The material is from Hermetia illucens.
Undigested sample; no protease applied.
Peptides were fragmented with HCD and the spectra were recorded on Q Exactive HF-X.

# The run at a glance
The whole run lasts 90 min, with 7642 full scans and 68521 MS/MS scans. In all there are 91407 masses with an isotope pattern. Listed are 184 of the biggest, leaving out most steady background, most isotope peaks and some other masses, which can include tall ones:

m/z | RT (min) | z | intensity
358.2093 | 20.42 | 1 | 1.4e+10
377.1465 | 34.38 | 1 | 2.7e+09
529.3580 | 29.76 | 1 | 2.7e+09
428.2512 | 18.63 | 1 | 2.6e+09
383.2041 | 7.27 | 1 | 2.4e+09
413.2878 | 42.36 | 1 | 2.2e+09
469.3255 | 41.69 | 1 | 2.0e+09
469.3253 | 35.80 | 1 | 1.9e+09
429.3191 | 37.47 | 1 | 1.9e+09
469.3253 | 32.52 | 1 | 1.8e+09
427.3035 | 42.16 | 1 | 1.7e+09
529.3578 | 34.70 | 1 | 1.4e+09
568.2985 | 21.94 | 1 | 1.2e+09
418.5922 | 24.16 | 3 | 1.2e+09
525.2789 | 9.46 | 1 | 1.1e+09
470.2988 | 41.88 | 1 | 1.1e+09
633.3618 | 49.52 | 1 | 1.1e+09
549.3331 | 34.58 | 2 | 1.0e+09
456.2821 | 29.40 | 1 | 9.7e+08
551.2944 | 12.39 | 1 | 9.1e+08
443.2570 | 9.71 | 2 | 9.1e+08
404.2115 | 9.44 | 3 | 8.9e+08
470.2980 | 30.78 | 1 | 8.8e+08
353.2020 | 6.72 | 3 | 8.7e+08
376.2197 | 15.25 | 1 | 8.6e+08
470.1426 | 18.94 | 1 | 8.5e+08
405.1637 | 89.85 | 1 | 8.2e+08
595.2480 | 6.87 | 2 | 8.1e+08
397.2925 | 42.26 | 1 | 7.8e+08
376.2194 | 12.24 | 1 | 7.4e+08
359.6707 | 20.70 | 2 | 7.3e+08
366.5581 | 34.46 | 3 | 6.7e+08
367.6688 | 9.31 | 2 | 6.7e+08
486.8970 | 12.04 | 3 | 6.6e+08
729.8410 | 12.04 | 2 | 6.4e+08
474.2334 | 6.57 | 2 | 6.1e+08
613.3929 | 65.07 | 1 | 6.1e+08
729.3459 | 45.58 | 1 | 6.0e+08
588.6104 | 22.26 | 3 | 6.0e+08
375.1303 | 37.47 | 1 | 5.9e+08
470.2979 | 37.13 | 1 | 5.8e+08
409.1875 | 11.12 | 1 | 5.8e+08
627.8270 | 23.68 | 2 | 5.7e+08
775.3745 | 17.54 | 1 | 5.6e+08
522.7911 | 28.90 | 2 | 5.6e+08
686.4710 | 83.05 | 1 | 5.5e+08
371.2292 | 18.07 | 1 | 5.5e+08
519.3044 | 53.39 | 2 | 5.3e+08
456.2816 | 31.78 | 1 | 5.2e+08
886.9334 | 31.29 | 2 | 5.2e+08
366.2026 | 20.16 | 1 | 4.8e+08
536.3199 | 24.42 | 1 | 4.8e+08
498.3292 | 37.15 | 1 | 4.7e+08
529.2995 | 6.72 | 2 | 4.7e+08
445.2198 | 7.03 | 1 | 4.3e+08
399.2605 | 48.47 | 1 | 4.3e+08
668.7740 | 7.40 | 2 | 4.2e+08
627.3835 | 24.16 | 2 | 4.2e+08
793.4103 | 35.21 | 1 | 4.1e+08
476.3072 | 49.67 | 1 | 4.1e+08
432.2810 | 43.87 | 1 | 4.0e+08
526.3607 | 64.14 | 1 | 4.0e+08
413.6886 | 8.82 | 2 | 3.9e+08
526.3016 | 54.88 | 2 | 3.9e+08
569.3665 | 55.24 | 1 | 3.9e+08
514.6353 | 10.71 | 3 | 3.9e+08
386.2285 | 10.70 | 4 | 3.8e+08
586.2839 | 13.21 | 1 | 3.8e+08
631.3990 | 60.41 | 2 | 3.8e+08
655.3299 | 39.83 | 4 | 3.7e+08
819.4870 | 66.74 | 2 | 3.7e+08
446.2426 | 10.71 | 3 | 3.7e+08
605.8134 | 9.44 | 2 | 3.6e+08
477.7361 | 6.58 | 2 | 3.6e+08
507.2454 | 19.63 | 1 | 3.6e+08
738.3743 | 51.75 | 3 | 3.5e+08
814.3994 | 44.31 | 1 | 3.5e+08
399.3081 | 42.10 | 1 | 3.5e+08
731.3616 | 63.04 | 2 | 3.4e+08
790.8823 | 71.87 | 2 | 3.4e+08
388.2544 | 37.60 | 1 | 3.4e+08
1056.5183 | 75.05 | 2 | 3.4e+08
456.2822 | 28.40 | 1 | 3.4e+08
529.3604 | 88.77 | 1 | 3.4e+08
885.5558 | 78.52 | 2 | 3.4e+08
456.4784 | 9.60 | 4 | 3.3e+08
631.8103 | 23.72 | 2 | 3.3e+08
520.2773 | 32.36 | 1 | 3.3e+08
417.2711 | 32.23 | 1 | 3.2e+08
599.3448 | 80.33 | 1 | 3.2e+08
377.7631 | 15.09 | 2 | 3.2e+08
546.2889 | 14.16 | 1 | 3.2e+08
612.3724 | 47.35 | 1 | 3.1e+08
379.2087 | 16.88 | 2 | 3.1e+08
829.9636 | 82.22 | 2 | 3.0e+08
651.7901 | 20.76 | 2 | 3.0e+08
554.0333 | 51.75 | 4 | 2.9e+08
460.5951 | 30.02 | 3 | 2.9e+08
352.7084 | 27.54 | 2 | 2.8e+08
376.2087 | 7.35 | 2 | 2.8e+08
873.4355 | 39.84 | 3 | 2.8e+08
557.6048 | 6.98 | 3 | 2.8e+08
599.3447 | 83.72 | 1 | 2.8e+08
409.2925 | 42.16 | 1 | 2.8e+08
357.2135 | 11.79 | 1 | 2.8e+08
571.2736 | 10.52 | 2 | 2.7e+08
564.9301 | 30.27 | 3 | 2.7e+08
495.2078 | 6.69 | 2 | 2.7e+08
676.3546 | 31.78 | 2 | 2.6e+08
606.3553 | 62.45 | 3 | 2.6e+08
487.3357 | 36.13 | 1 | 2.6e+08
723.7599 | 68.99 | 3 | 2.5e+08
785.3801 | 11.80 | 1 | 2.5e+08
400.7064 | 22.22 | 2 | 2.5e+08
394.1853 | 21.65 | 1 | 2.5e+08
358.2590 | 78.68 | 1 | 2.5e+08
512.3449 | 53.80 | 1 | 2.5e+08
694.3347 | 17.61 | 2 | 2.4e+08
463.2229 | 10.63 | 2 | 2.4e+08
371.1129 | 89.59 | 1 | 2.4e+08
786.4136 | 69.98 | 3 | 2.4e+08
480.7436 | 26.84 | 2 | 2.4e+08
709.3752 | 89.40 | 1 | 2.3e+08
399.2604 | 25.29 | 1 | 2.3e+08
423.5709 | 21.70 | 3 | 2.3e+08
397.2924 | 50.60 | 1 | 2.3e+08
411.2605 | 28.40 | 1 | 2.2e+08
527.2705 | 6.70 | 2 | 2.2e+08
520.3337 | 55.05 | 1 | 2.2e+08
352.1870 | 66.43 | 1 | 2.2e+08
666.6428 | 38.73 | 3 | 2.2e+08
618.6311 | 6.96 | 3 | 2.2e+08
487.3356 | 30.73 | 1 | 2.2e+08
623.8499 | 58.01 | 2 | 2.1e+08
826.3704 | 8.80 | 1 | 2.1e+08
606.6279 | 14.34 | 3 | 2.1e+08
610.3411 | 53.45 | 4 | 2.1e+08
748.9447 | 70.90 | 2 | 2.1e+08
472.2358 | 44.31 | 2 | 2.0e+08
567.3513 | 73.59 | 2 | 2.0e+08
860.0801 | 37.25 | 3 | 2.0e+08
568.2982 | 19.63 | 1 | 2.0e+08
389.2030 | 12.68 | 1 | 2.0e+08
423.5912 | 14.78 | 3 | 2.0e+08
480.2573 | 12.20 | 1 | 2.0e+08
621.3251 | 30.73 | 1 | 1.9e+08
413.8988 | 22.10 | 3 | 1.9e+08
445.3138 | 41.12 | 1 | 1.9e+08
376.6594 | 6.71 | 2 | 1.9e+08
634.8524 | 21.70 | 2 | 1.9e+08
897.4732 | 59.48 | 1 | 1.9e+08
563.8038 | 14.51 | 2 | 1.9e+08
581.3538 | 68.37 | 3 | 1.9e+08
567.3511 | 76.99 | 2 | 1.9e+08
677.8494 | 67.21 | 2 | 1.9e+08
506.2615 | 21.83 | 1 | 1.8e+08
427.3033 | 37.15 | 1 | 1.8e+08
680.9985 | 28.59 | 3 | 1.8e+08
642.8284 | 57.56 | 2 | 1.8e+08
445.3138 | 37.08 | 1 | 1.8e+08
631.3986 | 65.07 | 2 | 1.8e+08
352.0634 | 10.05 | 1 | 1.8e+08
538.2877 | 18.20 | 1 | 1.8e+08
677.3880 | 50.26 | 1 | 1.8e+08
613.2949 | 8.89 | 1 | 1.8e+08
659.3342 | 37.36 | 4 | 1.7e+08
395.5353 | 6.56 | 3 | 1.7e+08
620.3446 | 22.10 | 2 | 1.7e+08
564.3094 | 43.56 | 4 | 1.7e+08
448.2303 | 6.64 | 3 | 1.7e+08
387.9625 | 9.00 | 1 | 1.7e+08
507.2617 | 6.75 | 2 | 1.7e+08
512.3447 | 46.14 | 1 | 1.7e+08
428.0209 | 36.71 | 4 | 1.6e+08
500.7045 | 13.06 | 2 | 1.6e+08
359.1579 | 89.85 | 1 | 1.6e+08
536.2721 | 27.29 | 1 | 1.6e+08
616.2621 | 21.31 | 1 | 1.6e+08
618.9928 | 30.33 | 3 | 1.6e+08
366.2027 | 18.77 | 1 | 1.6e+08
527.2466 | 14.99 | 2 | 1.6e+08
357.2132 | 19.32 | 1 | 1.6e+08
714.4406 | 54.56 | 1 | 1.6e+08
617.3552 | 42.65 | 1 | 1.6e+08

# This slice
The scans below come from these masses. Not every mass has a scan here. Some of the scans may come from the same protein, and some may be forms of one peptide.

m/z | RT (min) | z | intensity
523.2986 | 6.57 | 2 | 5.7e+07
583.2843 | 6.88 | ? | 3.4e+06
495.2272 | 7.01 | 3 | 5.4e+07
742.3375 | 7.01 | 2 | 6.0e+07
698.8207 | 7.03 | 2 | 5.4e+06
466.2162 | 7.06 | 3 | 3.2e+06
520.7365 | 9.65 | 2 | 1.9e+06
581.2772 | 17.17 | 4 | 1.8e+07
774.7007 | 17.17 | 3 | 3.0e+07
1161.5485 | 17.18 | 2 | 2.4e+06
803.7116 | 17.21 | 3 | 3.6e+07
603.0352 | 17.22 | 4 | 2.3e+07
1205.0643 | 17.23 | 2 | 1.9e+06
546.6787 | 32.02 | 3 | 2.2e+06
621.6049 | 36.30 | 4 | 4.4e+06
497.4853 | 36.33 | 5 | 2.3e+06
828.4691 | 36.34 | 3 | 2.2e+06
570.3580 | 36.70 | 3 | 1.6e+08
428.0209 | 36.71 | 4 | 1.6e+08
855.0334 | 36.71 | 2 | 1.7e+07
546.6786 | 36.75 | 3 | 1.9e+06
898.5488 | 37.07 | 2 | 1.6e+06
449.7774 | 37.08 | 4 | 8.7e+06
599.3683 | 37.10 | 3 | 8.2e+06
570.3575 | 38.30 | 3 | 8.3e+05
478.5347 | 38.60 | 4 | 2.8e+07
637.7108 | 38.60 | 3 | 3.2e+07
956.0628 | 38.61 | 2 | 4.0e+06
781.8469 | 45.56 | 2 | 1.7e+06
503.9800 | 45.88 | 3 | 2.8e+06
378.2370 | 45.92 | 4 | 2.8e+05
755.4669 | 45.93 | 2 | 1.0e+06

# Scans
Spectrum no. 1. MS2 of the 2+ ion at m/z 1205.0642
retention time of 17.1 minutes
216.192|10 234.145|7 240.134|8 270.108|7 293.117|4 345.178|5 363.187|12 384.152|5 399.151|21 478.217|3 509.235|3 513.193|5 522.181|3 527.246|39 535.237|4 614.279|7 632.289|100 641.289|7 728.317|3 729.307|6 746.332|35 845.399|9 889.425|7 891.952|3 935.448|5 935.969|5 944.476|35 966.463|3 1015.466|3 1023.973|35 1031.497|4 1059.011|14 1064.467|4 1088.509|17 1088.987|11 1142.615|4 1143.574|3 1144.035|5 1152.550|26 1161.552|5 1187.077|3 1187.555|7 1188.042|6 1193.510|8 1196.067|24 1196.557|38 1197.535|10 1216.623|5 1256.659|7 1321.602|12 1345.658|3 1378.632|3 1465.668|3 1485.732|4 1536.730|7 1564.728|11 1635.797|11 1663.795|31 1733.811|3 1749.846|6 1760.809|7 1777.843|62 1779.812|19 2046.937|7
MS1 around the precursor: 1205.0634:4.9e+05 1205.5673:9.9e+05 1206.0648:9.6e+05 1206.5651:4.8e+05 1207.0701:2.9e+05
Ranked matches:
#1 YEGGDGTVREEKGSVVNPGDEKS	firm
Matched peaks: 234.145 y2 +KS; 363.187 y3 +E; 478.217 y4 +D; 535.237 y5 +G; 632.289 y6 +P; 746.332 y7 +N; 845.399 y8 +V; 944.476 y9 +V; 1031.497 y10 +S; 1088.509 y11 +G; 1216.623 y12 +K; 1345.658 y13 +E; 1059.011 y21^2+; 293.117 b2 +YE; 522.181 b5 +GGD; 1064.467 b10; 1193.510 b11 +E; 1321.602 b12 +K; 1378.632 b13 +G; 1465.668 b14 +S; 1564.728 b15 +V; 1663.795 b16 +V; 1777.843 b17 +N; 889.425 b17^2+; 966.463 b19^2+ +PG; 2046.937 b20 +D; 1023.973 b20^2+; 1152.550 b22^2+ +EK; 345.178 y3-H2O; 614.279 y6-H2O; 728.317 y7-H2O; 729.307 y7-NH3; 935.969 y18-NH3^2+; 1760.809 b17-NH3; 1015.466 b20-NH3^2+; 1144.035 b22-NH3^2+; 1536.730 a15; 1635.797 a16; 1749.846 a17; 1196.067 precursor-H2O^2+; 1196.557 precursor-NH3^2+; 270.108 int PGD; 384.152 int NPGD; 399.151 int PGDE; 527.246 int PGDEK

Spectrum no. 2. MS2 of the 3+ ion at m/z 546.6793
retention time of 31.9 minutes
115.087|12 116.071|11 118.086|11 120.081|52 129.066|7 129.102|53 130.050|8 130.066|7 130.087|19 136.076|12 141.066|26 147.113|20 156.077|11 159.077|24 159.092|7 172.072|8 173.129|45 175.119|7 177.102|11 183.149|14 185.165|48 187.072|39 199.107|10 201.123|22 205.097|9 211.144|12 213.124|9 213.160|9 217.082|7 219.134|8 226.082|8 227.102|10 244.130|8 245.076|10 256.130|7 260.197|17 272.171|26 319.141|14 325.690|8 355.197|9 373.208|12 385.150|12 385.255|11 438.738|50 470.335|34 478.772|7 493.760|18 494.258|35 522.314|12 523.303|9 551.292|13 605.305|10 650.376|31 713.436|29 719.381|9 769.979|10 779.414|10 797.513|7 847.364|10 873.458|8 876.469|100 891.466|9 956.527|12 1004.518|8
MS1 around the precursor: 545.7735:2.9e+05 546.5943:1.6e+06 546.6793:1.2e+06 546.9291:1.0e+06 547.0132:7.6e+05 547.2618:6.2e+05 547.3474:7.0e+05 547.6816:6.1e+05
Ranked matches:
#1 VIDKEKKDVIPILK	firm
Matched peaks: 147.113 y1 +K; 260.197 y2 +L; 470.335 y4 +PI; 797.513 y7 +DVI; 713.436 y12^2+; 769.979 y13^2+ +I; 213.160 b2 +VI; 478.772 b8^2+; 129.102 y1-H2O; 130.087 y1-NH3; 185.165 a2
Looks chimeric with: ADENGFQPEGAHLPR, 3+, precursor 546.59. Ions: 175.119 y1; 187.072 b2; 272.171 y2; 385.255 y3; 522.314 y4; 650.376 y6; 779.414 y7; 876.469 y8

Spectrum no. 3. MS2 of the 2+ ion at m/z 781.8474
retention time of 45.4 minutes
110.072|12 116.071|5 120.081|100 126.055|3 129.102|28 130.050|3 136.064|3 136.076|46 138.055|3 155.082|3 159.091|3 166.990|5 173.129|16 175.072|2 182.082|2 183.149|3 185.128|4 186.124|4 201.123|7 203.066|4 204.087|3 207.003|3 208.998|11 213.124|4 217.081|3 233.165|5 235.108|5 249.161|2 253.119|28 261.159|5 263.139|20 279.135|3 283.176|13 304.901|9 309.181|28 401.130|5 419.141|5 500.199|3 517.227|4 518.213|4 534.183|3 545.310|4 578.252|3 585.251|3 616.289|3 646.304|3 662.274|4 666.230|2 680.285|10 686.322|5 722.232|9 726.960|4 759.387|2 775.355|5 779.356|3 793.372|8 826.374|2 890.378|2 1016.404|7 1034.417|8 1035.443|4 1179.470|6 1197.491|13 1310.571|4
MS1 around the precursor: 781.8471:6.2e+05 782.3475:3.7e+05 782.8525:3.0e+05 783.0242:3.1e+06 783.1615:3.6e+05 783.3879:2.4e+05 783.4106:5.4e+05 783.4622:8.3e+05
Ranked matches:
#1 SDSEVKEDGSYLFS	firm
Matched peaks: 253.119 y2 +FS; 616.289 y5 +SYL; 203.066 b2 +SD; 419.141 b4 +SE; 518.213 b5 +V; 646.304 b6 +K; 775.355 b7 +E; 890.378 b8 +D; 1034.417 b10 +GS; 1197.491 b11 +Y; 1310.571 b12 +L; 235.108 y2-H2O; 401.130 b4-H2O; 500.199 b5-H2O; 1016.404 b10-H2O; 1179.470 b11-H2O; 175.072 a2; 217.081 int SE; 233.165 int LF-CO; 261.159 int LF; 120.081 imm(F); 136.076 imm(Y)

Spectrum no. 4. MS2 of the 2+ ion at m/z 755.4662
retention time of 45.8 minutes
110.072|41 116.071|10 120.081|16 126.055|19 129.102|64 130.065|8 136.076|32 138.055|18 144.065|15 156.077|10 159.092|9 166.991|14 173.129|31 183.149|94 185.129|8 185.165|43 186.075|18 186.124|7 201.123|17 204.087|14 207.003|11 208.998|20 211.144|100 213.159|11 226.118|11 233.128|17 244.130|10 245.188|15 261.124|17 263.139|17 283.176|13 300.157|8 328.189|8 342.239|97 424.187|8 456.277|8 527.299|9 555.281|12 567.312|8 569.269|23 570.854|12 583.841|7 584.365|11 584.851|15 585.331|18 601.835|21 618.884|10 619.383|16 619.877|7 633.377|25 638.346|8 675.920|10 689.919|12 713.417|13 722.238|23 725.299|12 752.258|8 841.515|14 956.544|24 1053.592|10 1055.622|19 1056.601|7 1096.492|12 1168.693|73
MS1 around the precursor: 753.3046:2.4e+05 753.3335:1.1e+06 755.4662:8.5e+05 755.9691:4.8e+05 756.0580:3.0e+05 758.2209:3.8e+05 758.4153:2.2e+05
Ranked matches:
#1 VIDKEKKDVIPIL	firm
Matched peaks: 245.188 y2 +IL; 342.239 y3 +P; 213.159 b2 +VI; 328.189 b3 +D; 456.277 b4 +K; 585.331 b5 +E; 713.417 b6 +K; 841.515 b7 +K; 956.544 b8 +D; 1055.622 b9 +V; 1168.693 b10 +I; 584.851 b10^2+; 633.377 b11^2+ +P; 689.919 b12^2+ +I; 567.312 b5-H2O; 185.165 a2

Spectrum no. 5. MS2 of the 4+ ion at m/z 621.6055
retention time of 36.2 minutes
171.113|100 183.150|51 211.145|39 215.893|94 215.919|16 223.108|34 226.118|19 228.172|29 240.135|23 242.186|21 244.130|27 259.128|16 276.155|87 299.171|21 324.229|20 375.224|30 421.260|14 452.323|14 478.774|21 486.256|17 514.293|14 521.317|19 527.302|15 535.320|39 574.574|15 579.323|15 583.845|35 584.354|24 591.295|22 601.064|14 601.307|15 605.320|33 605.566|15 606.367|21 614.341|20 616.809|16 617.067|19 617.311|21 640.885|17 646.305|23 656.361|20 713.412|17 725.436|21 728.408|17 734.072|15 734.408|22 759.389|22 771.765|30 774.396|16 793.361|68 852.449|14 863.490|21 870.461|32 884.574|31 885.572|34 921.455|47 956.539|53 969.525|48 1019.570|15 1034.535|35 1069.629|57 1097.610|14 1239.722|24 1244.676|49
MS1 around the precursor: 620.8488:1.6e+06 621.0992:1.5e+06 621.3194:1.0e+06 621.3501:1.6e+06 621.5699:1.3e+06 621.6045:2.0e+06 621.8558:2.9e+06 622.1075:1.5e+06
Ranked matches:
#1 AVIDKEKKDVIPILKSDSEVKE	firm
Matched peaks: 276.155 y2 +KE; 375.224 y3 +V; 591.295 y5 +SE; 793.361 y7 +SD; 921.455 y8 +K; 1034.535 y9 +L; 1244.676 y11 +PI; 734.072 y19^3+; 771.765 y20^3+ +I; 171.113 b2 +AV; 656.361 b6; 514.293 b9^2+ +KKD; 1239.722 b11 +VI; 725.436 b13^2+ +PI; 259.128 y2-NH3; 486.256 y4-H2O; 324.229 int IPI; 452.323 int PILK; 734.408 y19^3+ iso1

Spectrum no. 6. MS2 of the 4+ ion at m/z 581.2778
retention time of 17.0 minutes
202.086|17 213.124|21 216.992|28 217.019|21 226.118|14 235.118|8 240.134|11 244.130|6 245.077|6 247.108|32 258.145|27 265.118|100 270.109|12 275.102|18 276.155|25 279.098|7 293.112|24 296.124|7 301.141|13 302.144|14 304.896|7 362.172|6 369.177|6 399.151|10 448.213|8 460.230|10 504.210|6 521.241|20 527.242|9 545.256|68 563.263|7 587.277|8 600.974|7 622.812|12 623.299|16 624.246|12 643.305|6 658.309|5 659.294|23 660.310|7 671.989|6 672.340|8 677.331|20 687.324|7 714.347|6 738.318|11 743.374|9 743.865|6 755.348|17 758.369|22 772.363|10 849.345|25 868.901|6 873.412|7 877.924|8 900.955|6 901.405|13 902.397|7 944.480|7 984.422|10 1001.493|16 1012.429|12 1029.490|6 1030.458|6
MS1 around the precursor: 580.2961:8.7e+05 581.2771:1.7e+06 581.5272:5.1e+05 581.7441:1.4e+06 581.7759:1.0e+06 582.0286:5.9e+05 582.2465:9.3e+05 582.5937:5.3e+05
Compared with scan 1, this peptide measures about 87.03 Da lighter. Recurring here: scan 1's b2. Shifted by that mass: scan 1's y3 to 276.155 (y2 here), y6 to 545.256 (y5 here), y7 to 659.294 (y6 here), y8 to 758.369 (y7 here), y10 to 944.480 (y9 here).
Ranked matches:
#1 YEGGDGTVREEKGSVVNPGDEK	good
Matched peaks: 276.155 y2 +EK; 545.256 y5 +PGD; 659.294 y6 +N; 758.369 y7 +V; 944.480 y9 +SV; 1001.493 y10 +G; 900.955 y17^2+; 600.974 y17^3+; 677.331 y20^3+ +GGD; 293.112 b2 +YE; 258.145 y2-H2O; 527.242 y5-H2O; 275.102 b2-H2O; 265.118 a2; 226.118 int GSV-H2O; 244.130 int GSV; 245.077 int DE; 270.109 int PGD; 399.151 int PGDE

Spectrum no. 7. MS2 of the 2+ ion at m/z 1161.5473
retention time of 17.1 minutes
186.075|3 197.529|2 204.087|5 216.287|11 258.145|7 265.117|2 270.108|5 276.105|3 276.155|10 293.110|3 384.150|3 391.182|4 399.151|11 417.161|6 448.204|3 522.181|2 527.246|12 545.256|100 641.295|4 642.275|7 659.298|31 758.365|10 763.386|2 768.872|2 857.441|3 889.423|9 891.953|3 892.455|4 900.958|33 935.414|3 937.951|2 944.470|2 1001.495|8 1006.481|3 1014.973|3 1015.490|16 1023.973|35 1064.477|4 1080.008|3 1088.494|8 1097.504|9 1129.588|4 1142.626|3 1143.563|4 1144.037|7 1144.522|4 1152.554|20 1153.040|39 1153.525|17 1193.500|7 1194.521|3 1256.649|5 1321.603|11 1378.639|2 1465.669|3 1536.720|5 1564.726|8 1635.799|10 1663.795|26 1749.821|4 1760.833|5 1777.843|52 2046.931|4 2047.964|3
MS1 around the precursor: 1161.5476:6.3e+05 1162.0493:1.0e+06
Same neutral mass as scan 6, at another charge and at about the same time. Recurring here: scan 6's b2, y2, y5, y6, y7, y9, y10 and y17^2+.
Ranked matches:
#1 YEGGDGTVREEKGSVVNPGDEK	firm
Matched peaks: 276.155 y2 +EK; 391.182 y3 +D; 448.204 y4 +G; 545.256 y5 +P; 659.298 y6 +N; 758.365 y7 +V; 857.441 y8 +V; 944.470 y9 +S; 1001.495 y10 +G; 1129.588 y11 +K; 900.958 y17^2+; 1015.490 y20^2+ +GGD; 1080.008 y21^2+ +E; 293.110 b2 +YE; 522.181 b5 +GGD; 935.414 b9; 1064.477 b10 +E; 1193.500 b11 +E; 1321.603 b12 +K; 1378.639 b13 +G; 1465.669 b14 +S; 1564.726 b15 +V; 1663.795 b16 +V; 1777.843 b17 +N; 889.423 b17^2+; 937.951 b18^2+ +P; 2046.931 b20 +GD; 1023.973 b20^2+; 1088.494 b21^2+ +E; 258.145 y2-H2O; 527.246 y5-H2O; 641.295 y6-H2O; 642.275 y6-NH3; 763.386 y14-H2O^2+; 891.953 y17-H2O^2+; 892.455 y17-NH3^2+; 1006.481 y20-H2O^2+; 1760.833 b17-NH3; 1014.973 b20-H2O^2+; 265.117 a2; 1536.720 a15; 1635.799 a16; 1152.554 precursor-H2O^2+; 1153.040 precursor-NH3^2+; 270.108 int PGD; 384.150 int NPGD; 399.151 int PGDE

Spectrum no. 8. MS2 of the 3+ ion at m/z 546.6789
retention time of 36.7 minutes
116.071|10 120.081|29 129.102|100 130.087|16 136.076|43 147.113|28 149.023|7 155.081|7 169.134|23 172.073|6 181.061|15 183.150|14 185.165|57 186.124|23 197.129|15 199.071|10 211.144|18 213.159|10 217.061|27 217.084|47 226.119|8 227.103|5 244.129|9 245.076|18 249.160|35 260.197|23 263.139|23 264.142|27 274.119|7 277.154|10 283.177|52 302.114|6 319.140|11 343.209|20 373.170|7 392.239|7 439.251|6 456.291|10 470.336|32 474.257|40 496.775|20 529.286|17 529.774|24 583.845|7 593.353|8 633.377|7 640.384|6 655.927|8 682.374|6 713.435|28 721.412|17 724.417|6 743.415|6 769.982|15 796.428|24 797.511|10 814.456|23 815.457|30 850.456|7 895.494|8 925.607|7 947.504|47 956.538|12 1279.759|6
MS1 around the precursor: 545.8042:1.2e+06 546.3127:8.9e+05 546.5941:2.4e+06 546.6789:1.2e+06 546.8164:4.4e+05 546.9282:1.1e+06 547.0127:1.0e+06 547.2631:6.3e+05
The same precursor as scan 2, but 5 min later. The peaks in common include that scan's b2, y1, y2, y4, y7, y12^2+ and y13^2+.
Ranked matches:
#1 VIDKEKKDVIPILK	firm
Matched peaks: 147.113 y1 +K; 260.197 y2 +L; 470.336 y4 +PI; 797.511 y7 +DVI; 925.607 y8 +K; 655.927 y11^2+ +KEK; 713.435 y12^2+ +D; 769.982 y13^2+ +I; 213.159 b2 +VI; 956.538 b8; 633.377 b11^2+ +VIP; 129.102 y1-H2O; 130.087 y1-NH3; 439.251 b4-NH3; 185.165 a2; 373.170 int DKE

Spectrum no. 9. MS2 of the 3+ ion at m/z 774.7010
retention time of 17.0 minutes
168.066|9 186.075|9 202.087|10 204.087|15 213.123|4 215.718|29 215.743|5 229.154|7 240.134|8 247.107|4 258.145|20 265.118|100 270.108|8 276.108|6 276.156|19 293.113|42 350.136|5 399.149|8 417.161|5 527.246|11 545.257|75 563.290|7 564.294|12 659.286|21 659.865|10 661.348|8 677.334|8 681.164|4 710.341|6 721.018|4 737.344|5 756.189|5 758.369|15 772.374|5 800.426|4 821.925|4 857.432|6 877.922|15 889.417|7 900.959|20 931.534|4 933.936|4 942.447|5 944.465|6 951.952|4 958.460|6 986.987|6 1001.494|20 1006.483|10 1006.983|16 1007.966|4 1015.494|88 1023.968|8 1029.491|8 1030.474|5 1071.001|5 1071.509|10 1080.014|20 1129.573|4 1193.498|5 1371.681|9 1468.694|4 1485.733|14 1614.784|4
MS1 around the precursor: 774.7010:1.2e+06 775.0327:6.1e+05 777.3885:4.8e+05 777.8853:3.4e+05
Same neutral mass as scan 6, at another charge and at about the same time. Recurring here: scan 6's y2, y5, y6, y7, y9, y10, y17^2+ and y20^3+.
Ranked matches:
#1 YEGGDGTVREEKGSVVNPGDEK	firm
Matched peaks: 276.156 y2 +EK; 545.257 y5 +PGD; 659.286 y6 +N; 758.369 y7 +V; 857.432 y8 +V; 944.465 y9 +S; 1001.494 y10 +G; 1129.573 y11 +K; 772.374 y14^2+ +REE; 821.925 y15^2+ +V; 900.959 y17^2+ +GT; 958.460 y18^2+ +D; 986.987 y19^2+ +G; 1015.494 y20^2+ +G; 677.334 y20^3+; 1080.014 y21^2+ +E; 293.113 b2 +YE; 350.136 b3 +G; 1193.498 b11; 889.417 b17^2+; 1023.968 b20^2+ +PGD; 258.145 y2-H2O; 527.246 y5-H2O; 1006.483 y20-H2O^2+; 1006.983 y20-NH3^2+; 1071.001 y21-H2O^2+; 1071.509 y21-NH3^2+; 265.118 a2; 270.108 int PGD; 399.149 int PGDE

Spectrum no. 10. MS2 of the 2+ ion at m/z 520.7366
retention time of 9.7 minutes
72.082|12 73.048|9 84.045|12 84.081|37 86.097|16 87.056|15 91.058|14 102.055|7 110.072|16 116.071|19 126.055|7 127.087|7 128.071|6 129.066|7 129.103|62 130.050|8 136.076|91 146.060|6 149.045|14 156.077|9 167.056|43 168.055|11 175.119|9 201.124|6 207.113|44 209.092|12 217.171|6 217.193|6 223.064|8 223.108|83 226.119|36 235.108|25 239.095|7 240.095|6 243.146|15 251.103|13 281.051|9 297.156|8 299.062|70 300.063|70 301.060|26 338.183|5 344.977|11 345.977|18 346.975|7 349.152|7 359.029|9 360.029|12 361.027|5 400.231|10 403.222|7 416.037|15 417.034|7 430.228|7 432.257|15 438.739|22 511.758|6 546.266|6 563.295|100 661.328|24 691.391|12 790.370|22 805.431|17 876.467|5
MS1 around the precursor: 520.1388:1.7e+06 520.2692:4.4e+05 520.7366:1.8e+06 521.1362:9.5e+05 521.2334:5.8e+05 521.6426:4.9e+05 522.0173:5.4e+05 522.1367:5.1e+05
Ranked matches:
#1 SYEGGDGTVR	good
Matched peaks: 175.119 y1 +R; 432.257 y4 +GTV; 661.328 y7 +GGD; 790.370 y8 +E; 251.103 b2 +SY; 223.108 a2; 72.082 imm(V); 84.045 imm(E-H2O); 102.055 imm(E); 136.076 imm(Y)

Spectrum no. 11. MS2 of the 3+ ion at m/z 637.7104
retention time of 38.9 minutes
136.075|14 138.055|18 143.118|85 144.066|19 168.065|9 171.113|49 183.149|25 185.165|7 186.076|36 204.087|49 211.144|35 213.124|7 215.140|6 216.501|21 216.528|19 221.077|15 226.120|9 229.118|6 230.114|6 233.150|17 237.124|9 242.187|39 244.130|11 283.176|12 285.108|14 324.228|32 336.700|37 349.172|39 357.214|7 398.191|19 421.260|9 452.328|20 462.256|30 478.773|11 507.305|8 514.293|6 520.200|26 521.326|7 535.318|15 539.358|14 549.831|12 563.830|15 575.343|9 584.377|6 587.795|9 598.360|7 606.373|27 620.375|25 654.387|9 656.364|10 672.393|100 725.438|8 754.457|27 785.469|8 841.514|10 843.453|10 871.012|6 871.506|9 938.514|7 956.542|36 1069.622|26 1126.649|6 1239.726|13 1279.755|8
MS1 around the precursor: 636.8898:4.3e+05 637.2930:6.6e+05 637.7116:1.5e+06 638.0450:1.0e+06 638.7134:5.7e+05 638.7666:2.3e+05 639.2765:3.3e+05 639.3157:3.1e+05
Relative to scan 5, this peptide measures about 572.28 Da lighter. Shared peaks include scan 5's b2, b6, b9^2+, b11 and b13^2+. Shifted by that mass: scan 5's y7 to 221.077 (y2 here), y8 to 349.172 (y3 here), y9 to 462.256 (y4 here), y11 to 672.393 (y6 here).
Ranked matches:
#1 AVIDKEKKDVIPILKSD	firm
Matched peaks: 221.077 y2 +SD; 349.172 y3 +K; 462.256 y4 +L; 575.343 y5 +I; 672.393 y6 +P; 336.700 y6^2+; 871.012 y15^2+; 171.113 b2 +AV; 656.364 b6; 514.293 b9^2+ +KKD; 1126.649 b10 +V; 563.830 b10^2+; 1239.726 b11 +I; 620.375 b11^2+; 725.438 b13^2+ +PI; 654.387 y6-H2O; 143.118 a2; 324.228 int IPI; 357.214 int IDK; 539.358 int PILKS; 871.506 y15^2+ iso1

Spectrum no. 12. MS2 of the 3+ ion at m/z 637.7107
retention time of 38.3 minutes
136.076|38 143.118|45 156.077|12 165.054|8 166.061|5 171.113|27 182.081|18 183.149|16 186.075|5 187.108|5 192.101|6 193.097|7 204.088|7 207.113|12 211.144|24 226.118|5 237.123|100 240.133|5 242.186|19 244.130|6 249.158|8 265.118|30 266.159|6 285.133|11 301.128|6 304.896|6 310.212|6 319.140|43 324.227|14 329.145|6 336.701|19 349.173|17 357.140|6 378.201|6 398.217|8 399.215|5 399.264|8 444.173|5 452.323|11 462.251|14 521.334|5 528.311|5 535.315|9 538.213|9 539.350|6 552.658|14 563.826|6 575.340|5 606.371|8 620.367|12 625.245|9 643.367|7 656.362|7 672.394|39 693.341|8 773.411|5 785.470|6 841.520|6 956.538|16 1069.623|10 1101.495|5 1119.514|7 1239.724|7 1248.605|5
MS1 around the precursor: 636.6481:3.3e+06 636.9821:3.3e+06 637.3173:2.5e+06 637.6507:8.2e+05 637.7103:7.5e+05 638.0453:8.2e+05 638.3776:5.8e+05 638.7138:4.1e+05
Same precursor as scan 11. Shared peaks include that scan's b10^2+, b11, b11^2+, y3, y4, y5, y6 and y6^2+.
Ranked matches:
#1 AVIDKEKKDVIPILKSD	good
Matched peaks: 349.173 y3 +KSD; 462.251 y4 +L; 575.340 y5 +I; 672.394 y6 +P; 336.701 y6^2+; 785.470 y7 +I; 171.113 b2 +AV; 656.362 b6; 563.826 b10^2+; 1239.724 b11 +I; 620.367 b11^2+; 143.118 a2; 310.212 int VIP; 324.227 int IPI; 452.323 int PILK

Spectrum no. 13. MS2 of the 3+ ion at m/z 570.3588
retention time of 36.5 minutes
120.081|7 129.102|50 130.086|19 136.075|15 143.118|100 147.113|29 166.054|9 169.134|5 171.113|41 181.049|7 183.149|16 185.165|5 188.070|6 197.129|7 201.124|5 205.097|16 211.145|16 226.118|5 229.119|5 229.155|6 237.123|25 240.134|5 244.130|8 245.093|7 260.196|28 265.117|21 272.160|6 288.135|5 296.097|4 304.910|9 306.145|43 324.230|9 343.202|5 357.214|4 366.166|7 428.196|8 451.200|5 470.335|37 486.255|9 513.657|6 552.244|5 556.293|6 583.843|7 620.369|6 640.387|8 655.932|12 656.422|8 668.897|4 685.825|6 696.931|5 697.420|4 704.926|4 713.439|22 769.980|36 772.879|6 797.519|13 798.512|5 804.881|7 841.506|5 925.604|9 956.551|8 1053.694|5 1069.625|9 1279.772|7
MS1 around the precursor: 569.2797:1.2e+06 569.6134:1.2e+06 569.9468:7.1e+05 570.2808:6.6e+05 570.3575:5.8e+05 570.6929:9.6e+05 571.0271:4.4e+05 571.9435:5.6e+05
Compared with scan 2, the neutral mass is about 71.04 Da heavier. Shared peaks include that scan's y1, y2, y4, y7, y12^2+ and y13^2+.
Ranked matches:
#1 AVIDKEKKDVIPILK	firm
Matched peaks: 147.113 y1 +K; 260.196 y2 +L; 470.335 y4 +PI; 797.519 y7 +DVI; 925.604 y8 +K; 1053.694 y9 +K; 655.932 y11^2+ +KE; 713.439 y12^2+ +D; 769.980 y13^2+ +I; 513.657 y13^3+; 171.113 b2 +AV; 620.369 b11^2+; 668.897 b12^2+ +P; 129.102 y1-H2O; 130.086 y1-NH3; 704.926 y12-NH3^2+; 143.118 a2; 183.149 int IP-CO; 201.124 int ID-CO; 211.145 int IP; 229.119 int ID; 244.130 int DK; 324.230 int IPI; 357.214 int IDK; 486.255 int IDKE

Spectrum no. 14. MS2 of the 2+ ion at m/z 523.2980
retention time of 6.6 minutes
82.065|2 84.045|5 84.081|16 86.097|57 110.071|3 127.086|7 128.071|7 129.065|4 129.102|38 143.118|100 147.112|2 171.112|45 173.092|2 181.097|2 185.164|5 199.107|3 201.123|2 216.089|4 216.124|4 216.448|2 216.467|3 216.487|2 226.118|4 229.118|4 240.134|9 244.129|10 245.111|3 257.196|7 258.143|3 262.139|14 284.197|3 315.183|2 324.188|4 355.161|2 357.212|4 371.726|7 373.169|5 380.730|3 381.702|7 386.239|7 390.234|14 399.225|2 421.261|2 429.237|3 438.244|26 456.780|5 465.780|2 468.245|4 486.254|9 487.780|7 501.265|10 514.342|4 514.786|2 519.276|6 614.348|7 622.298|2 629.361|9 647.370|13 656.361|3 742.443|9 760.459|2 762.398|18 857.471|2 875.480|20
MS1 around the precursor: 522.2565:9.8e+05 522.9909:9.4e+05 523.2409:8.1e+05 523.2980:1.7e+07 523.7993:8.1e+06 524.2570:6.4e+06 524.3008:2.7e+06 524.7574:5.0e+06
Against scan 13, this peptide measures about 663.47 Da lighter. The peaks in common include scan 13's b2. Shifted by that mass, divided by the ion's charge: that scan's y8 to 262.139 (y2 here), y11^2+ to 324.188 (y5^2+ here), y12^2+ to 381.702 (y6^2+ here), y13^2+ to 438.244 (y7^2+ here).
Ranked matches:
#1 AVIDKEKKD	firm
Matched peaks: 262.139 y2 +KD; 390.234 y3 +K; 519.276 y4 +E; 647.370 y5 +K; 324.188 y5^2+; 762.398 y6 +D; 381.702 y6^2+; 875.480 y7 +I; 438.244 y7^2+; 487.780 y8^2+ +V; 171.112 b2 +AV; 284.197 b3 +I; 399.225 b4 +D; 656.361 b6 +KE; 456.780 b8^2+ +KK; 244.129 y2-H2O; 245.111 y2-NH3; 501.265 y4-H2O; 629.361 y5-H2O; 315.183 y5-H2O^2+; 857.471 y7-H2O; 429.237 y7-H2O^2+; 143.118 a2; 514.786 precursor-NH3^2+; 201.123 int ID-CO; 229.118 int ID; 240.134 int KE-H2O; 257.196 int KK; 258.143 int KE; 355.161 int DKE-H2O; 357.212 int IDK; 373.169 int DKE; 386.239 int KEK; 486.254 int IDKE; 84.045 imm(E-H2O); 84.081 imm(K-NH3); 86.097 imm(L/I)

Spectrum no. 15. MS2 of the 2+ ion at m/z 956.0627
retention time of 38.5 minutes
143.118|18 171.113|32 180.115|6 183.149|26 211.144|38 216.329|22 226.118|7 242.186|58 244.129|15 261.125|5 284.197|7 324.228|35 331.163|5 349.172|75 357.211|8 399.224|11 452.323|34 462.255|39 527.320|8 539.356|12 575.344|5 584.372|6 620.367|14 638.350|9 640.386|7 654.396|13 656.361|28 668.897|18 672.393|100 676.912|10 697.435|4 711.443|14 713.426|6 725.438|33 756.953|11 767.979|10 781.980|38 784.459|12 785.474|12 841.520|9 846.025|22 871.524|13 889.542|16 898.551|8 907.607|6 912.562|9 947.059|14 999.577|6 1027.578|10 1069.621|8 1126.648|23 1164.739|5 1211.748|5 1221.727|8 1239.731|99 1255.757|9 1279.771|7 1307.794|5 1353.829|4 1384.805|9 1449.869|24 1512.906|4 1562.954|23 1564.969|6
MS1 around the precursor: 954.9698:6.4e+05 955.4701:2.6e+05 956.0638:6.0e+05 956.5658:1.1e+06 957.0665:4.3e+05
Same neutral mass as scan 12, in a different charge state and at about the same time. Shared peaks include scan 12's b6, b11, b11^2+, y3, y4, y5, y6 and y7.
Ranked matches:
#1 AVIDKEKKDVIPILKSD	firm
Matched peaks: 349.172 y3 +KSD; 462.255 y4 +L; 575.344 y5 +I; 672.393 y6 +P; 785.474 y7 +I; 999.577 y9 +DV; 1255.757 y11 +KK; 1384.805 y12 +E; 1512.906 y13 +K; 756.953 y13^2+; 171.113 b2 +AV; 284.197 b3 +I; 399.224 b4 +D; 527.320 b5 +K; 656.361 b6 +E; 784.459 b7 +K; 1027.578 b9 +KD; 1126.648 b10 +V; 1239.731 b11 +I; 620.367 b11^2+; 668.897 b12^2+ +P; 1449.869 b13 +I; 725.438 b13^2+; 1562.954 b14 +L; 781.980 b14^2+; 846.025 b15^2+ +K; 889.542 b16^2+ +S; 331.163 y3-H2O; 638.350 b6-H2O; 1221.727 b11-H2O; 143.118 a2; 947.059 precursor-H2O^2+; 183.149 int IP-CO; 211.144 int IP; 242.186 int LK; 244.129 int DK; 324.228 int IPI; 357.211 int IDK; 452.323 int PILK; 539.356 int PILKS

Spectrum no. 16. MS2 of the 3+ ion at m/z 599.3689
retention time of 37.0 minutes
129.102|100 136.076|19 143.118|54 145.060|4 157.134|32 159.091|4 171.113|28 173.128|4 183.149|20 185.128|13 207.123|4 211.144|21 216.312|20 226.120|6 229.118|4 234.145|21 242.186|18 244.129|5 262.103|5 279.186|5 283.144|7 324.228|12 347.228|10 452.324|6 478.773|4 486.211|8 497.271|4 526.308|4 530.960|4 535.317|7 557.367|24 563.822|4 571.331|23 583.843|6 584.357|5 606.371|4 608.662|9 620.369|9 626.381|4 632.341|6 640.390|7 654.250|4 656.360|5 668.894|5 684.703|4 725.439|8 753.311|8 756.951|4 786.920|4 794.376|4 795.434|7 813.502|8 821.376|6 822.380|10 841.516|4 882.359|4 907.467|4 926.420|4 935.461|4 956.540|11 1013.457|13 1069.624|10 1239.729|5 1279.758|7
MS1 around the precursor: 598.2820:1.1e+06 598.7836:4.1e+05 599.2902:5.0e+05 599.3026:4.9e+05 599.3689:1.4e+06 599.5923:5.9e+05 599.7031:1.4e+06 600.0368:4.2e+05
Against scan 13, this peptide measures about 87.03 Da heavier. Shared peaks include that scan's b2, b11^2+ and b12^2+. Shifted by that mass, divided by the ion's charge: that scan's y1 to 234.145 (y2 here), y2 to 347.228 (y3 here), y4 to 557.367 (y5 here), y12^2+ to 756.951 (y13^2+ here), y13^2+ to 813.502 (y14^2+ here).
Ranked matches:
#1 AVIDKEKKDVIPILKS	firm
Matched peaks: 234.145 y2 +KS; 347.228 y3 +L; 557.367 y5 +PI; 279.186 y5^2+; 756.951 y13^2+; 813.502 y14^2+ +I; 171.113 b2 +AV; 656.360 b6; 563.822 b10^2+; 1239.729 b11 +I; 620.369 b11^2+; 668.894 b12^2+ +P; 725.439 b13^2+ +I; 626.381 y11-H2O^2+; 143.118 a2; 324.228 int IPI; 452.324 int PILK

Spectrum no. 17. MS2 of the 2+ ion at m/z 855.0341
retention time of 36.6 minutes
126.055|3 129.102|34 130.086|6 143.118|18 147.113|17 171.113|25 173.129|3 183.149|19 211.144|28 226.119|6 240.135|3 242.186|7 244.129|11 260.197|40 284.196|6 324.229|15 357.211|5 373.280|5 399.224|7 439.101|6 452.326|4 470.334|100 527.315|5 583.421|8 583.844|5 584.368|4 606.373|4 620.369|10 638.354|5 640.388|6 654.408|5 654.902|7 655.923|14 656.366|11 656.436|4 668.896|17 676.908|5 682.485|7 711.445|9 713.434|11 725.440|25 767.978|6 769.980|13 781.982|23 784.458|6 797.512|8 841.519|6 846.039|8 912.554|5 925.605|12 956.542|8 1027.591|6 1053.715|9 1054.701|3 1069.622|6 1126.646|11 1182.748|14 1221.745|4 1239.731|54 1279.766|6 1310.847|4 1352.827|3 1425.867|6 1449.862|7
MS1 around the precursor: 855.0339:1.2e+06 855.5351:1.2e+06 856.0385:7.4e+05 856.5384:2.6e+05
Same neutral mass as scan 13, in a different charge state and at about the same time. Shared peaks include that scan's y2, y4, y7, y8, y9, y11^2+, y12^2+ and y13^2+.
Ranked matches:
#1 AVIDKEKKDVIPILK	firm
Matched peaks: 147.113 y1 +K; 260.197 y2 +L; 373.280 y3 +I; 470.334 y4 +P; 583.421 y5 +I; 682.485 y6 +V; 797.512 y7 +D; 925.605 y8 +K; 1053.715 y9 +K; 1182.748 y10 +E; 1310.847 y11 +K; 655.923 y11^2+; 1425.867 y12 +D; 713.434 y12^2+; 769.980 y13^2+ +I; 171.113 b2 +AV; 284.196 b3 +I; 399.224 b4 +D; 527.315 b5 +K; 656.366 b6 +E; 784.458 b7 +K; 912.554 b8 +K; 1027.591 b9 +D; 1126.646 b10 +V; 1239.731 b11 +I; 620.369 b11^2+; 668.896 b12^2+ +P; 1449.862 b13 +I; 725.440 b13^2+; 781.982 b14^2+ +L; 129.102 y1-H2O; 130.086 y1-NH3; 242.186 y2-H2O; 452.326 y4-H2O; 638.354 b6-H2O; 143.118 a2; 183.149 int IP-CO; 211.144 int IP; 244.129 int DK; 324.229 int IPI; 357.211 int IDK

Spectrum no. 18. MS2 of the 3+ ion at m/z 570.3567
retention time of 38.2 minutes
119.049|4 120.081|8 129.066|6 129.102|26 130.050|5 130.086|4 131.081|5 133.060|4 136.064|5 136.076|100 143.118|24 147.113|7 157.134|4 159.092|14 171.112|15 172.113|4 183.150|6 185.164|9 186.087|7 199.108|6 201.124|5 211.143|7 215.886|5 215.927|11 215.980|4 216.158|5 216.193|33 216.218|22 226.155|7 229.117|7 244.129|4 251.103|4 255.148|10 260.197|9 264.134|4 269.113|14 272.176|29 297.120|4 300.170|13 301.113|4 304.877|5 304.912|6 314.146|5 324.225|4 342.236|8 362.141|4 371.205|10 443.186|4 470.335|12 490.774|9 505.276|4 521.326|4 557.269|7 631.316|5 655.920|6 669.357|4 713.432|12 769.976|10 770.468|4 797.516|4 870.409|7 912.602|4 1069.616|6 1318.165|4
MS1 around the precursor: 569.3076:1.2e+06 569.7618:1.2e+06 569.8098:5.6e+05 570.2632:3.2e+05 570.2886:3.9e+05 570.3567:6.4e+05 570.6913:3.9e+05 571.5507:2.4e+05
Same neutral mass as scan 17, in a different charge state, but 2 min later. Shared peaks include that scan's b2, y1, y2, y4, y7, y11^2+, y12^2+ and y13^2+.
Ranked matches:
#1 AVIDKEKKDVIPILK	firm
Matched peaks: 147.113 y1 +K; 260.197 y2 +L; 470.335 y4 +PI; 797.516 y7 +DVI; 655.920 y11^2+; 713.432 y12^2+ +D; 769.976 y13^2+ +I; 171.112 b2 +AV; 129.102 y1-H2O; 130.086 y1-NH3; 143.118 a2; 172.113 b2 iso1

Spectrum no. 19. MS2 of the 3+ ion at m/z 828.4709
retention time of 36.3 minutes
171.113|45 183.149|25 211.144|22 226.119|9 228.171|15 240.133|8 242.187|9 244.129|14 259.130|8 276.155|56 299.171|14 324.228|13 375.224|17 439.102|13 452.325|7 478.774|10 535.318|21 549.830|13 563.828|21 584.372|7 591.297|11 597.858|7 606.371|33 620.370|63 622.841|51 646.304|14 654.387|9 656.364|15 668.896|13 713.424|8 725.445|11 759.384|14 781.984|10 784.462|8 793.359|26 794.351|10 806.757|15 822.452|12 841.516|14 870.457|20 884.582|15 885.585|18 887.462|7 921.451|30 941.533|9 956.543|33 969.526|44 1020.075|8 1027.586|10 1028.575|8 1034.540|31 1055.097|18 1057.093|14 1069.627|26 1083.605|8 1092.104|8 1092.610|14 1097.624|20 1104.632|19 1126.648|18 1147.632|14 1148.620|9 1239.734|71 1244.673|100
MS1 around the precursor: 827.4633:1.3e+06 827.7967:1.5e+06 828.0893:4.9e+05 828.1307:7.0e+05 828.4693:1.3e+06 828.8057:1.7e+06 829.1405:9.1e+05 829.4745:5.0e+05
The same neutral mass as scan 5, at another charge and at about the same time. Recurring here: scan 5's b13^2+, y2, y3, y5, y7, y8, y9 and y11.
Ranked matches:
#1 AVIDKEKKDVIPILKSDSEVKE	firm
Matched peaks: 276.155 y2 +KE; 375.224 y3 +V; 591.297 y5 +SE; 793.359 y7 +SD; 921.451 y8 +K; 1034.540 y9 +L; 1147.632 y10 +I; 1244.673 y11 +P; 622.841 y11^2+; 171.113 b2 +AV; 656.364 b6; 784.462 b7 +K; 1027.586 b9 +KD; 1126.648 b10 +V; 563.828 b10^2+; 1239.734 b11 +I; 620.370 b11^2+; 668.896 b12^2+ +P; 725.445 b13^2+ +I; 781.984 b14^2+ +L; 1055.097 b19^2+; 1104.632 b20^2+ +V; 259.130 y2-NH3; 1092.104 y19-NH3^2+; 183.149 int IP-CO; 211.144 int IP; 228.171 int VK; 242.187 int LK; 244.129 int DK; 324.228 int IPI; 452.325 int PILK; 654.387 int PILKSD; 1092.610 y19-NH3^2+ iso1

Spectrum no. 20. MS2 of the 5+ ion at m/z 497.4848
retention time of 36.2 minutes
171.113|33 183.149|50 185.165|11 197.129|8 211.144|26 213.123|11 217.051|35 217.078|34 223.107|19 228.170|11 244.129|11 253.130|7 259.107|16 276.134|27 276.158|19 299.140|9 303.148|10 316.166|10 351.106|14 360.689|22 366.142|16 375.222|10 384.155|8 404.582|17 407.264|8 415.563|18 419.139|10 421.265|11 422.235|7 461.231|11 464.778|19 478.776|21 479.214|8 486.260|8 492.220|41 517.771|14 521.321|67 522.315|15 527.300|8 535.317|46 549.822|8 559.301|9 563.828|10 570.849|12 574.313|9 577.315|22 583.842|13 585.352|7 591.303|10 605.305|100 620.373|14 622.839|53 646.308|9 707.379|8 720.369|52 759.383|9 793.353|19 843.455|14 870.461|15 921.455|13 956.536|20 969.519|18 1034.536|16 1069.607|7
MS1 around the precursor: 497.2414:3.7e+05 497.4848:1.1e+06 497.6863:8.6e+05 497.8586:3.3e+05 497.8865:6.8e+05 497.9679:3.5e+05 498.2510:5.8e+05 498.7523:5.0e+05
Same neutral mass as scan 19, in a different charge state and at about the same time. The peaks in common include that scan's b11^2+, y2, y3, y5, y7, y8, y9 and y11^2+.
Ranked matches:
#1 AVIDKEKKDVIPILKSDSEVKE	good
Matched peaks: 276.158 y2 +KE; 375.222 y3 +V; 591.303 y5 +SE; 793.353 y7 +SD; 921.455 y8 +K; 461.231 y8^2+; 1034.536 y9 +L; 517.771 y9^2+; 574.313 y10^2+ +I; 622.839 y11^2+ +P; 415.563 y11^3+; 171.113 b2 +AV; 563.828 b10^2+; 620.373 b11^2+ +I; 486.260 y4-H2O; 419.139 int SDSE

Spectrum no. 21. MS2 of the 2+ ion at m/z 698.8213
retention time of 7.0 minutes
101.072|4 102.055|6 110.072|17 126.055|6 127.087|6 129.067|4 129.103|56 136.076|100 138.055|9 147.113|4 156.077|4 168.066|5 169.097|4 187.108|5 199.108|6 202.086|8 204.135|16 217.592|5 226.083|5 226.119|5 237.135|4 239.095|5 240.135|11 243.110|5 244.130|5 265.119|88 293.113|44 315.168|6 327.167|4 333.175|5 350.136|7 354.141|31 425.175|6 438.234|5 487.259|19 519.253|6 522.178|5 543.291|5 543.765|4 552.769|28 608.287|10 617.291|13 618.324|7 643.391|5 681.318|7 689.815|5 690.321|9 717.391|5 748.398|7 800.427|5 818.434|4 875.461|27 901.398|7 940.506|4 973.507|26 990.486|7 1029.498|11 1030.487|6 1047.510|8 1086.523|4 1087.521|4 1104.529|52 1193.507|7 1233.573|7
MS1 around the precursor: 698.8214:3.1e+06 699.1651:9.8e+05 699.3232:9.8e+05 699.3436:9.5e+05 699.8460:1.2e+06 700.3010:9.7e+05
Relative to scan 7, the neutral mass is about 925.45 Da lighter. Recurring here: that scan's b2, b5 and b11. Moved by the same mass, divided by the ion's charge: scan 7's y11 to 204.135 (y2 here), y17^2+ to 438.234 (y8^2+ here), y20^2+ to 552.769 (y11^2+ here), y21^2+ to 617.291 (y12^2+ here).
Ranked matches:
#1 YEGGDGTVREEKG	firm
Matched peaks: 204.135 y2 +KG; 333.175 y3 +E; 618.324 y5 +RE; 717.391 y6 +V; 818.434 y7 +T; 875.461 y8 +G; 438.234 y8^2+; 990.486 y9 +D; 1047.510 y10 +G; 1104.529 y11 +G; 552.769 y11^2+; 1233.573 y12 +E; 617.291 y12^2+; 293.113 b2 +YE; 350.136 b3 +G; 522.178 b5 +GD; 1193.507 b11; 187.108 y2-NH3; 315.168 y3-H2O; 800.427 y7-H2O; 1029.498 y10-H2O; 1030.487 y10-NH3; 1086.523 y11-H2O; 543.765 y11-H2O^2+; 608.287 y12-H2O^2+; 265.119 a2; 689.815 precursor-H2O^2+; 543.291 int REEK; 102.055 imm(E); 136.076 imm(Y); 1087.521 y11-H2O iso1

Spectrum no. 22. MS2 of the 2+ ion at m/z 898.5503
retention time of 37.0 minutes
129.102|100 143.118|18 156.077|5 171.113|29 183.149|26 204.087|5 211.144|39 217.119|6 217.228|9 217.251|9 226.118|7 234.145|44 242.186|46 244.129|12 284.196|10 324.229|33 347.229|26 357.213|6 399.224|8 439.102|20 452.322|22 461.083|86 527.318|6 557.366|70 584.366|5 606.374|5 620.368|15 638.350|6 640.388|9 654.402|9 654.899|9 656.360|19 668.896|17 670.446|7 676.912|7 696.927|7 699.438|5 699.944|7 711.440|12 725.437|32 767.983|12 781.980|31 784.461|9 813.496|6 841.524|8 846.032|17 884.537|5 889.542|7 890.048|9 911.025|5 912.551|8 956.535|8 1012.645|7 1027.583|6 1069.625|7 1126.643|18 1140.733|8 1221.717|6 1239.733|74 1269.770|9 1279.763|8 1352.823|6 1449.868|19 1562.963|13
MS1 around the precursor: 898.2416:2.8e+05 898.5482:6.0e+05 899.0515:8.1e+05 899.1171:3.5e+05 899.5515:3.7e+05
The same neutral mass as scan 16, at another charge and at about the same time. Shared peaks include scan 16's b11, b11^2+, b12^2+, b13^2+, y2, y3, y5 and y14^2+.
Ranked matches:
#1 AVIDKEKKDVIPILKS	firm
Matched peaks: 234.145 y2 +KS; 347.229 y3 +L; 557.366 y5 +PI; 670.446 y6 +I; 884.537 y8 +DV; 1012.645 y9 +K; 1140.733 y10 +K; 1269.770 y11 +E; 699.438 y12^2+ +K; 813.496 y14^2+ +ID; 171.113 b2 +AV; 284.196 b3 +I; 399.224 b4 +D; 527.318 b5 +K; 656.360 b6 +E; 784.461 b7 +K; 912.551 b8 +K; 1027.583 b9 +D; 1126.643 b10 +V; 1239.733 b11 +I; 620.368 b11^2+; 668.896 b12^2+ +P; 1449.868 b13 +I; 725.437 b13^2+; 1562.963 b14 +L; 781.980 b14^2+; 846.032 b15^2+ +K; 217.119 y2-NH3; 638.350 b6-H2O; 1221.717 b11-H2O; 143.118 a2; 889.542 precursor-H2O^2+; 183.149 int IP-CO; 211.144 int IP; 242.186 int LK; 244.129 int DK; 324.229 int IPI; 357.213 int IDK; 452.322 int PILK; 699.944 y12^2+ iso1; 890.048 precursor-H2O^2+ iso1

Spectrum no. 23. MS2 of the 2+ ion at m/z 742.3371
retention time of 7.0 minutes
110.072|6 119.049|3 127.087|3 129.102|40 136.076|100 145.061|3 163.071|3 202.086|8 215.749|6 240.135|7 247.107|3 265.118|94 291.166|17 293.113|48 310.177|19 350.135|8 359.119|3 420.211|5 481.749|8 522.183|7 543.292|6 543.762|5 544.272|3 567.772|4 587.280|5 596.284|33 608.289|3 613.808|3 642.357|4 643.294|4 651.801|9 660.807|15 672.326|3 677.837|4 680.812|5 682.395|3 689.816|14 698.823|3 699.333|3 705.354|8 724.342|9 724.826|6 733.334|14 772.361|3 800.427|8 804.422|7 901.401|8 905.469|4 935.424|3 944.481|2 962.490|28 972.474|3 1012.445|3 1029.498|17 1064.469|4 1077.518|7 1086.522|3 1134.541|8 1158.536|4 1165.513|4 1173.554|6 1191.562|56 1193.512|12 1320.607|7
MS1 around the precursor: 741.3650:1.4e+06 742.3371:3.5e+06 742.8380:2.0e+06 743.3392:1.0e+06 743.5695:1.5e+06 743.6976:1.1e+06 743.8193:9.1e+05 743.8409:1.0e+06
Relative to scan 21, this peptide measures about 87.03 Da heavier. Shared peaks include scan 21's b2, b3, b5 and b11. Moved by the same mass: that scan's y2 to 291.166 (y3 here), y3 to 420.211 (y4 here), y5 to 705.354 (y6 here), y6 to 804.422 (y7 here), y7 to 905.469 (y8 here).
Ranked matches:
#1 YEGGDGTVREEKGS	firm
Matched peaks: 163.071 y2 +GS; 291.166 y3 +K; 420.211 y4 +E; 705.354 y6 +RE; 804.422 y7 +V; 905.469 y8 +T; 962.490 y9 +G; 481.749 y9^2+; 1077.518 y10 +D; 1134.541 y11 +G; 567.772 y11^2+; 1191.562 y12 +G; 596.284 y12^2+; 1320.607 y13 +E; 660.807 y13^2+; 293.113 b2 +YE; 350.135 b3 +G; 522.183 b5 +GD; 935.424 b9; 1064.469 b10 +E; 1193.512 b11 +E; 689.816 b13^2+ +KG; 145.061 y2-H2O; 944.481 y9-H2O; 1173.554 y12-H2O; 587.280 y12-H2O^2+; 651.801 y13-H2O^2+; 680.812 b13-H2O^2+; 265.118 a2; 1165.513 a11; 733.334 precursor-H2O^2+; 359.119 int EGGD; 543.292 int REEK; 136.076 imm(Y)

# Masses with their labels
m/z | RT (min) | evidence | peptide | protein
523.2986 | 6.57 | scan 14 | AVIDKEKKD | Uncharacterized protein (A0A7R8YL45)
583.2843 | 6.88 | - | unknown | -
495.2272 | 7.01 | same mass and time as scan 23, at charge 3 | YEGGDGTVREEKGS | Uncharacterized protein (A0A7R8YL45)
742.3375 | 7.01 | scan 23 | YEGGDGTVREEKGS | Uncharacterized protein (A0A7R8YL45)
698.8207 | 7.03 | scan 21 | YEGGDGTVREEKG | Uncharacterized protein (A0A7R8YL45)
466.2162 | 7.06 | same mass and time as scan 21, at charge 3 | YEGGDGTVREEKG | Uncharacterized protein (A0A7R8YL45)
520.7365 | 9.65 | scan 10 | SYEGGDGTVR | Uncharacterized protein (A0A7R8YL45)
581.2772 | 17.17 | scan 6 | YEGGDGTVREEKGSVVNPGDEK | Uncharacterized protein (A0A7R8YL45)
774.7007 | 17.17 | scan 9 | YEGGDGTVREEKGSVVNPGDEK | Uncharacterized protein (A0A7R8YL45)
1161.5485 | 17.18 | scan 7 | YEGGDGTVREEKGSVVNPGDEK | Uncharacterized protein (A0A7R8YL45)
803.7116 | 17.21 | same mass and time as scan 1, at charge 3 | YEGGDGTVREEKGSVVNPGDEKS | Uncharacterized protein (A0A7R8YL45)
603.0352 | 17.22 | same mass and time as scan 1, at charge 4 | YEGGDGTVREEKGSVVNPGDEKS | Uncharacterized protein (A0A7R8YL45)
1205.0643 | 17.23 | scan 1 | YEGGDGTVREEKGSVVNPGDEKS | Uncharacterized protein (A0A7R8YL45)
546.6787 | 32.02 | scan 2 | VIDKEKKDVIPILK | Uncharacterized protein (A0A7R8YL45)
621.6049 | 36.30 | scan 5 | AVIDKEKKDVIPILKSDSEVKE | Uncharacterized protein (A0A7R8YL45)
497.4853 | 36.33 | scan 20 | AVIDKEKKDVIPILKSDSEVKE | Uncharacterized protein (A0A7R8YL45)
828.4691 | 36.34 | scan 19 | AVIDKEKKDVIPILKSDSEVKE | Uncharacterized protein (A0A7R8YL45)
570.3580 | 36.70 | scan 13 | AVIDKEKKDVIPILK | Uncharacterized protein (A0A7R8YL45)
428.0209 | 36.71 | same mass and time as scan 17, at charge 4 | AVIDKEKKDVIPILK | Uncharacterized protein (A0A7R8YL45)
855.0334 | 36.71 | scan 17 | AVIDKEKKDVIPILK | Uncharacterized protein (A0A7R8YL45)
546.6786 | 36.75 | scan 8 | VIDKEKKDVIPILK | Uncharacterized protein (A0A7R8YL45)
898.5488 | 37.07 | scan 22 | AVIDKEKKDVIPILKS | Uncharacterized protein (A0A7R8YL45)
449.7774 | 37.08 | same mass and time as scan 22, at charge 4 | AVIDKEKKDVIPILKS | Uncharacterized protein (A0A7R8YL45)
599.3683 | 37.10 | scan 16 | AVIDKEKKDVIPILKS | Uncharacterized protein (A0A7R8YL45)
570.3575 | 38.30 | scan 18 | AVIDKEKKDVIPILK | Uncharacterized protein (A0A7R8YL45)
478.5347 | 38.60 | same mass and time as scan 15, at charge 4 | AVIDKEKKDVIPILKSD | Uncharacterized protein (A0A7R8YL45)
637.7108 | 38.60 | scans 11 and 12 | AVIDKEKKDVIPILKSD | Uncharacterized protein (A0A7R8YL45)
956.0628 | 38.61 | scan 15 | AVIDKEKKDVIPILKSD | Uncharacterized protein (A0A7R8YL45)
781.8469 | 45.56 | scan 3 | SDSEVKEDGSYLFS | Uncharacterized protein (A0A7R8YL45)
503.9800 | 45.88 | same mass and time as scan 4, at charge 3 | VIDKEKKDVIPIL | Uncharacterized protein (A0A7R8YL45)
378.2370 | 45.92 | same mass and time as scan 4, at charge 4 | VIDKEKKDVIPIL | Uncharacterized protein (A0A7R8YL45)
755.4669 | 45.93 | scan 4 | VIDKEKKDVIPIL | Uncharacterized protein (A0A7R8YL45)

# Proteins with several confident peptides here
- Scans 1, 2, 3, 4, 5, 6, 7, 8, 9, 10, 11, 12, 13, 14, 15, 16, 17, 18, 19, 20, 21, 22 and 23: 13 peptides of Uncharacterized protein (HERILL_LOCUS137, A0A7R8YL45). These scans cover residues 17-68 of its 123 residues.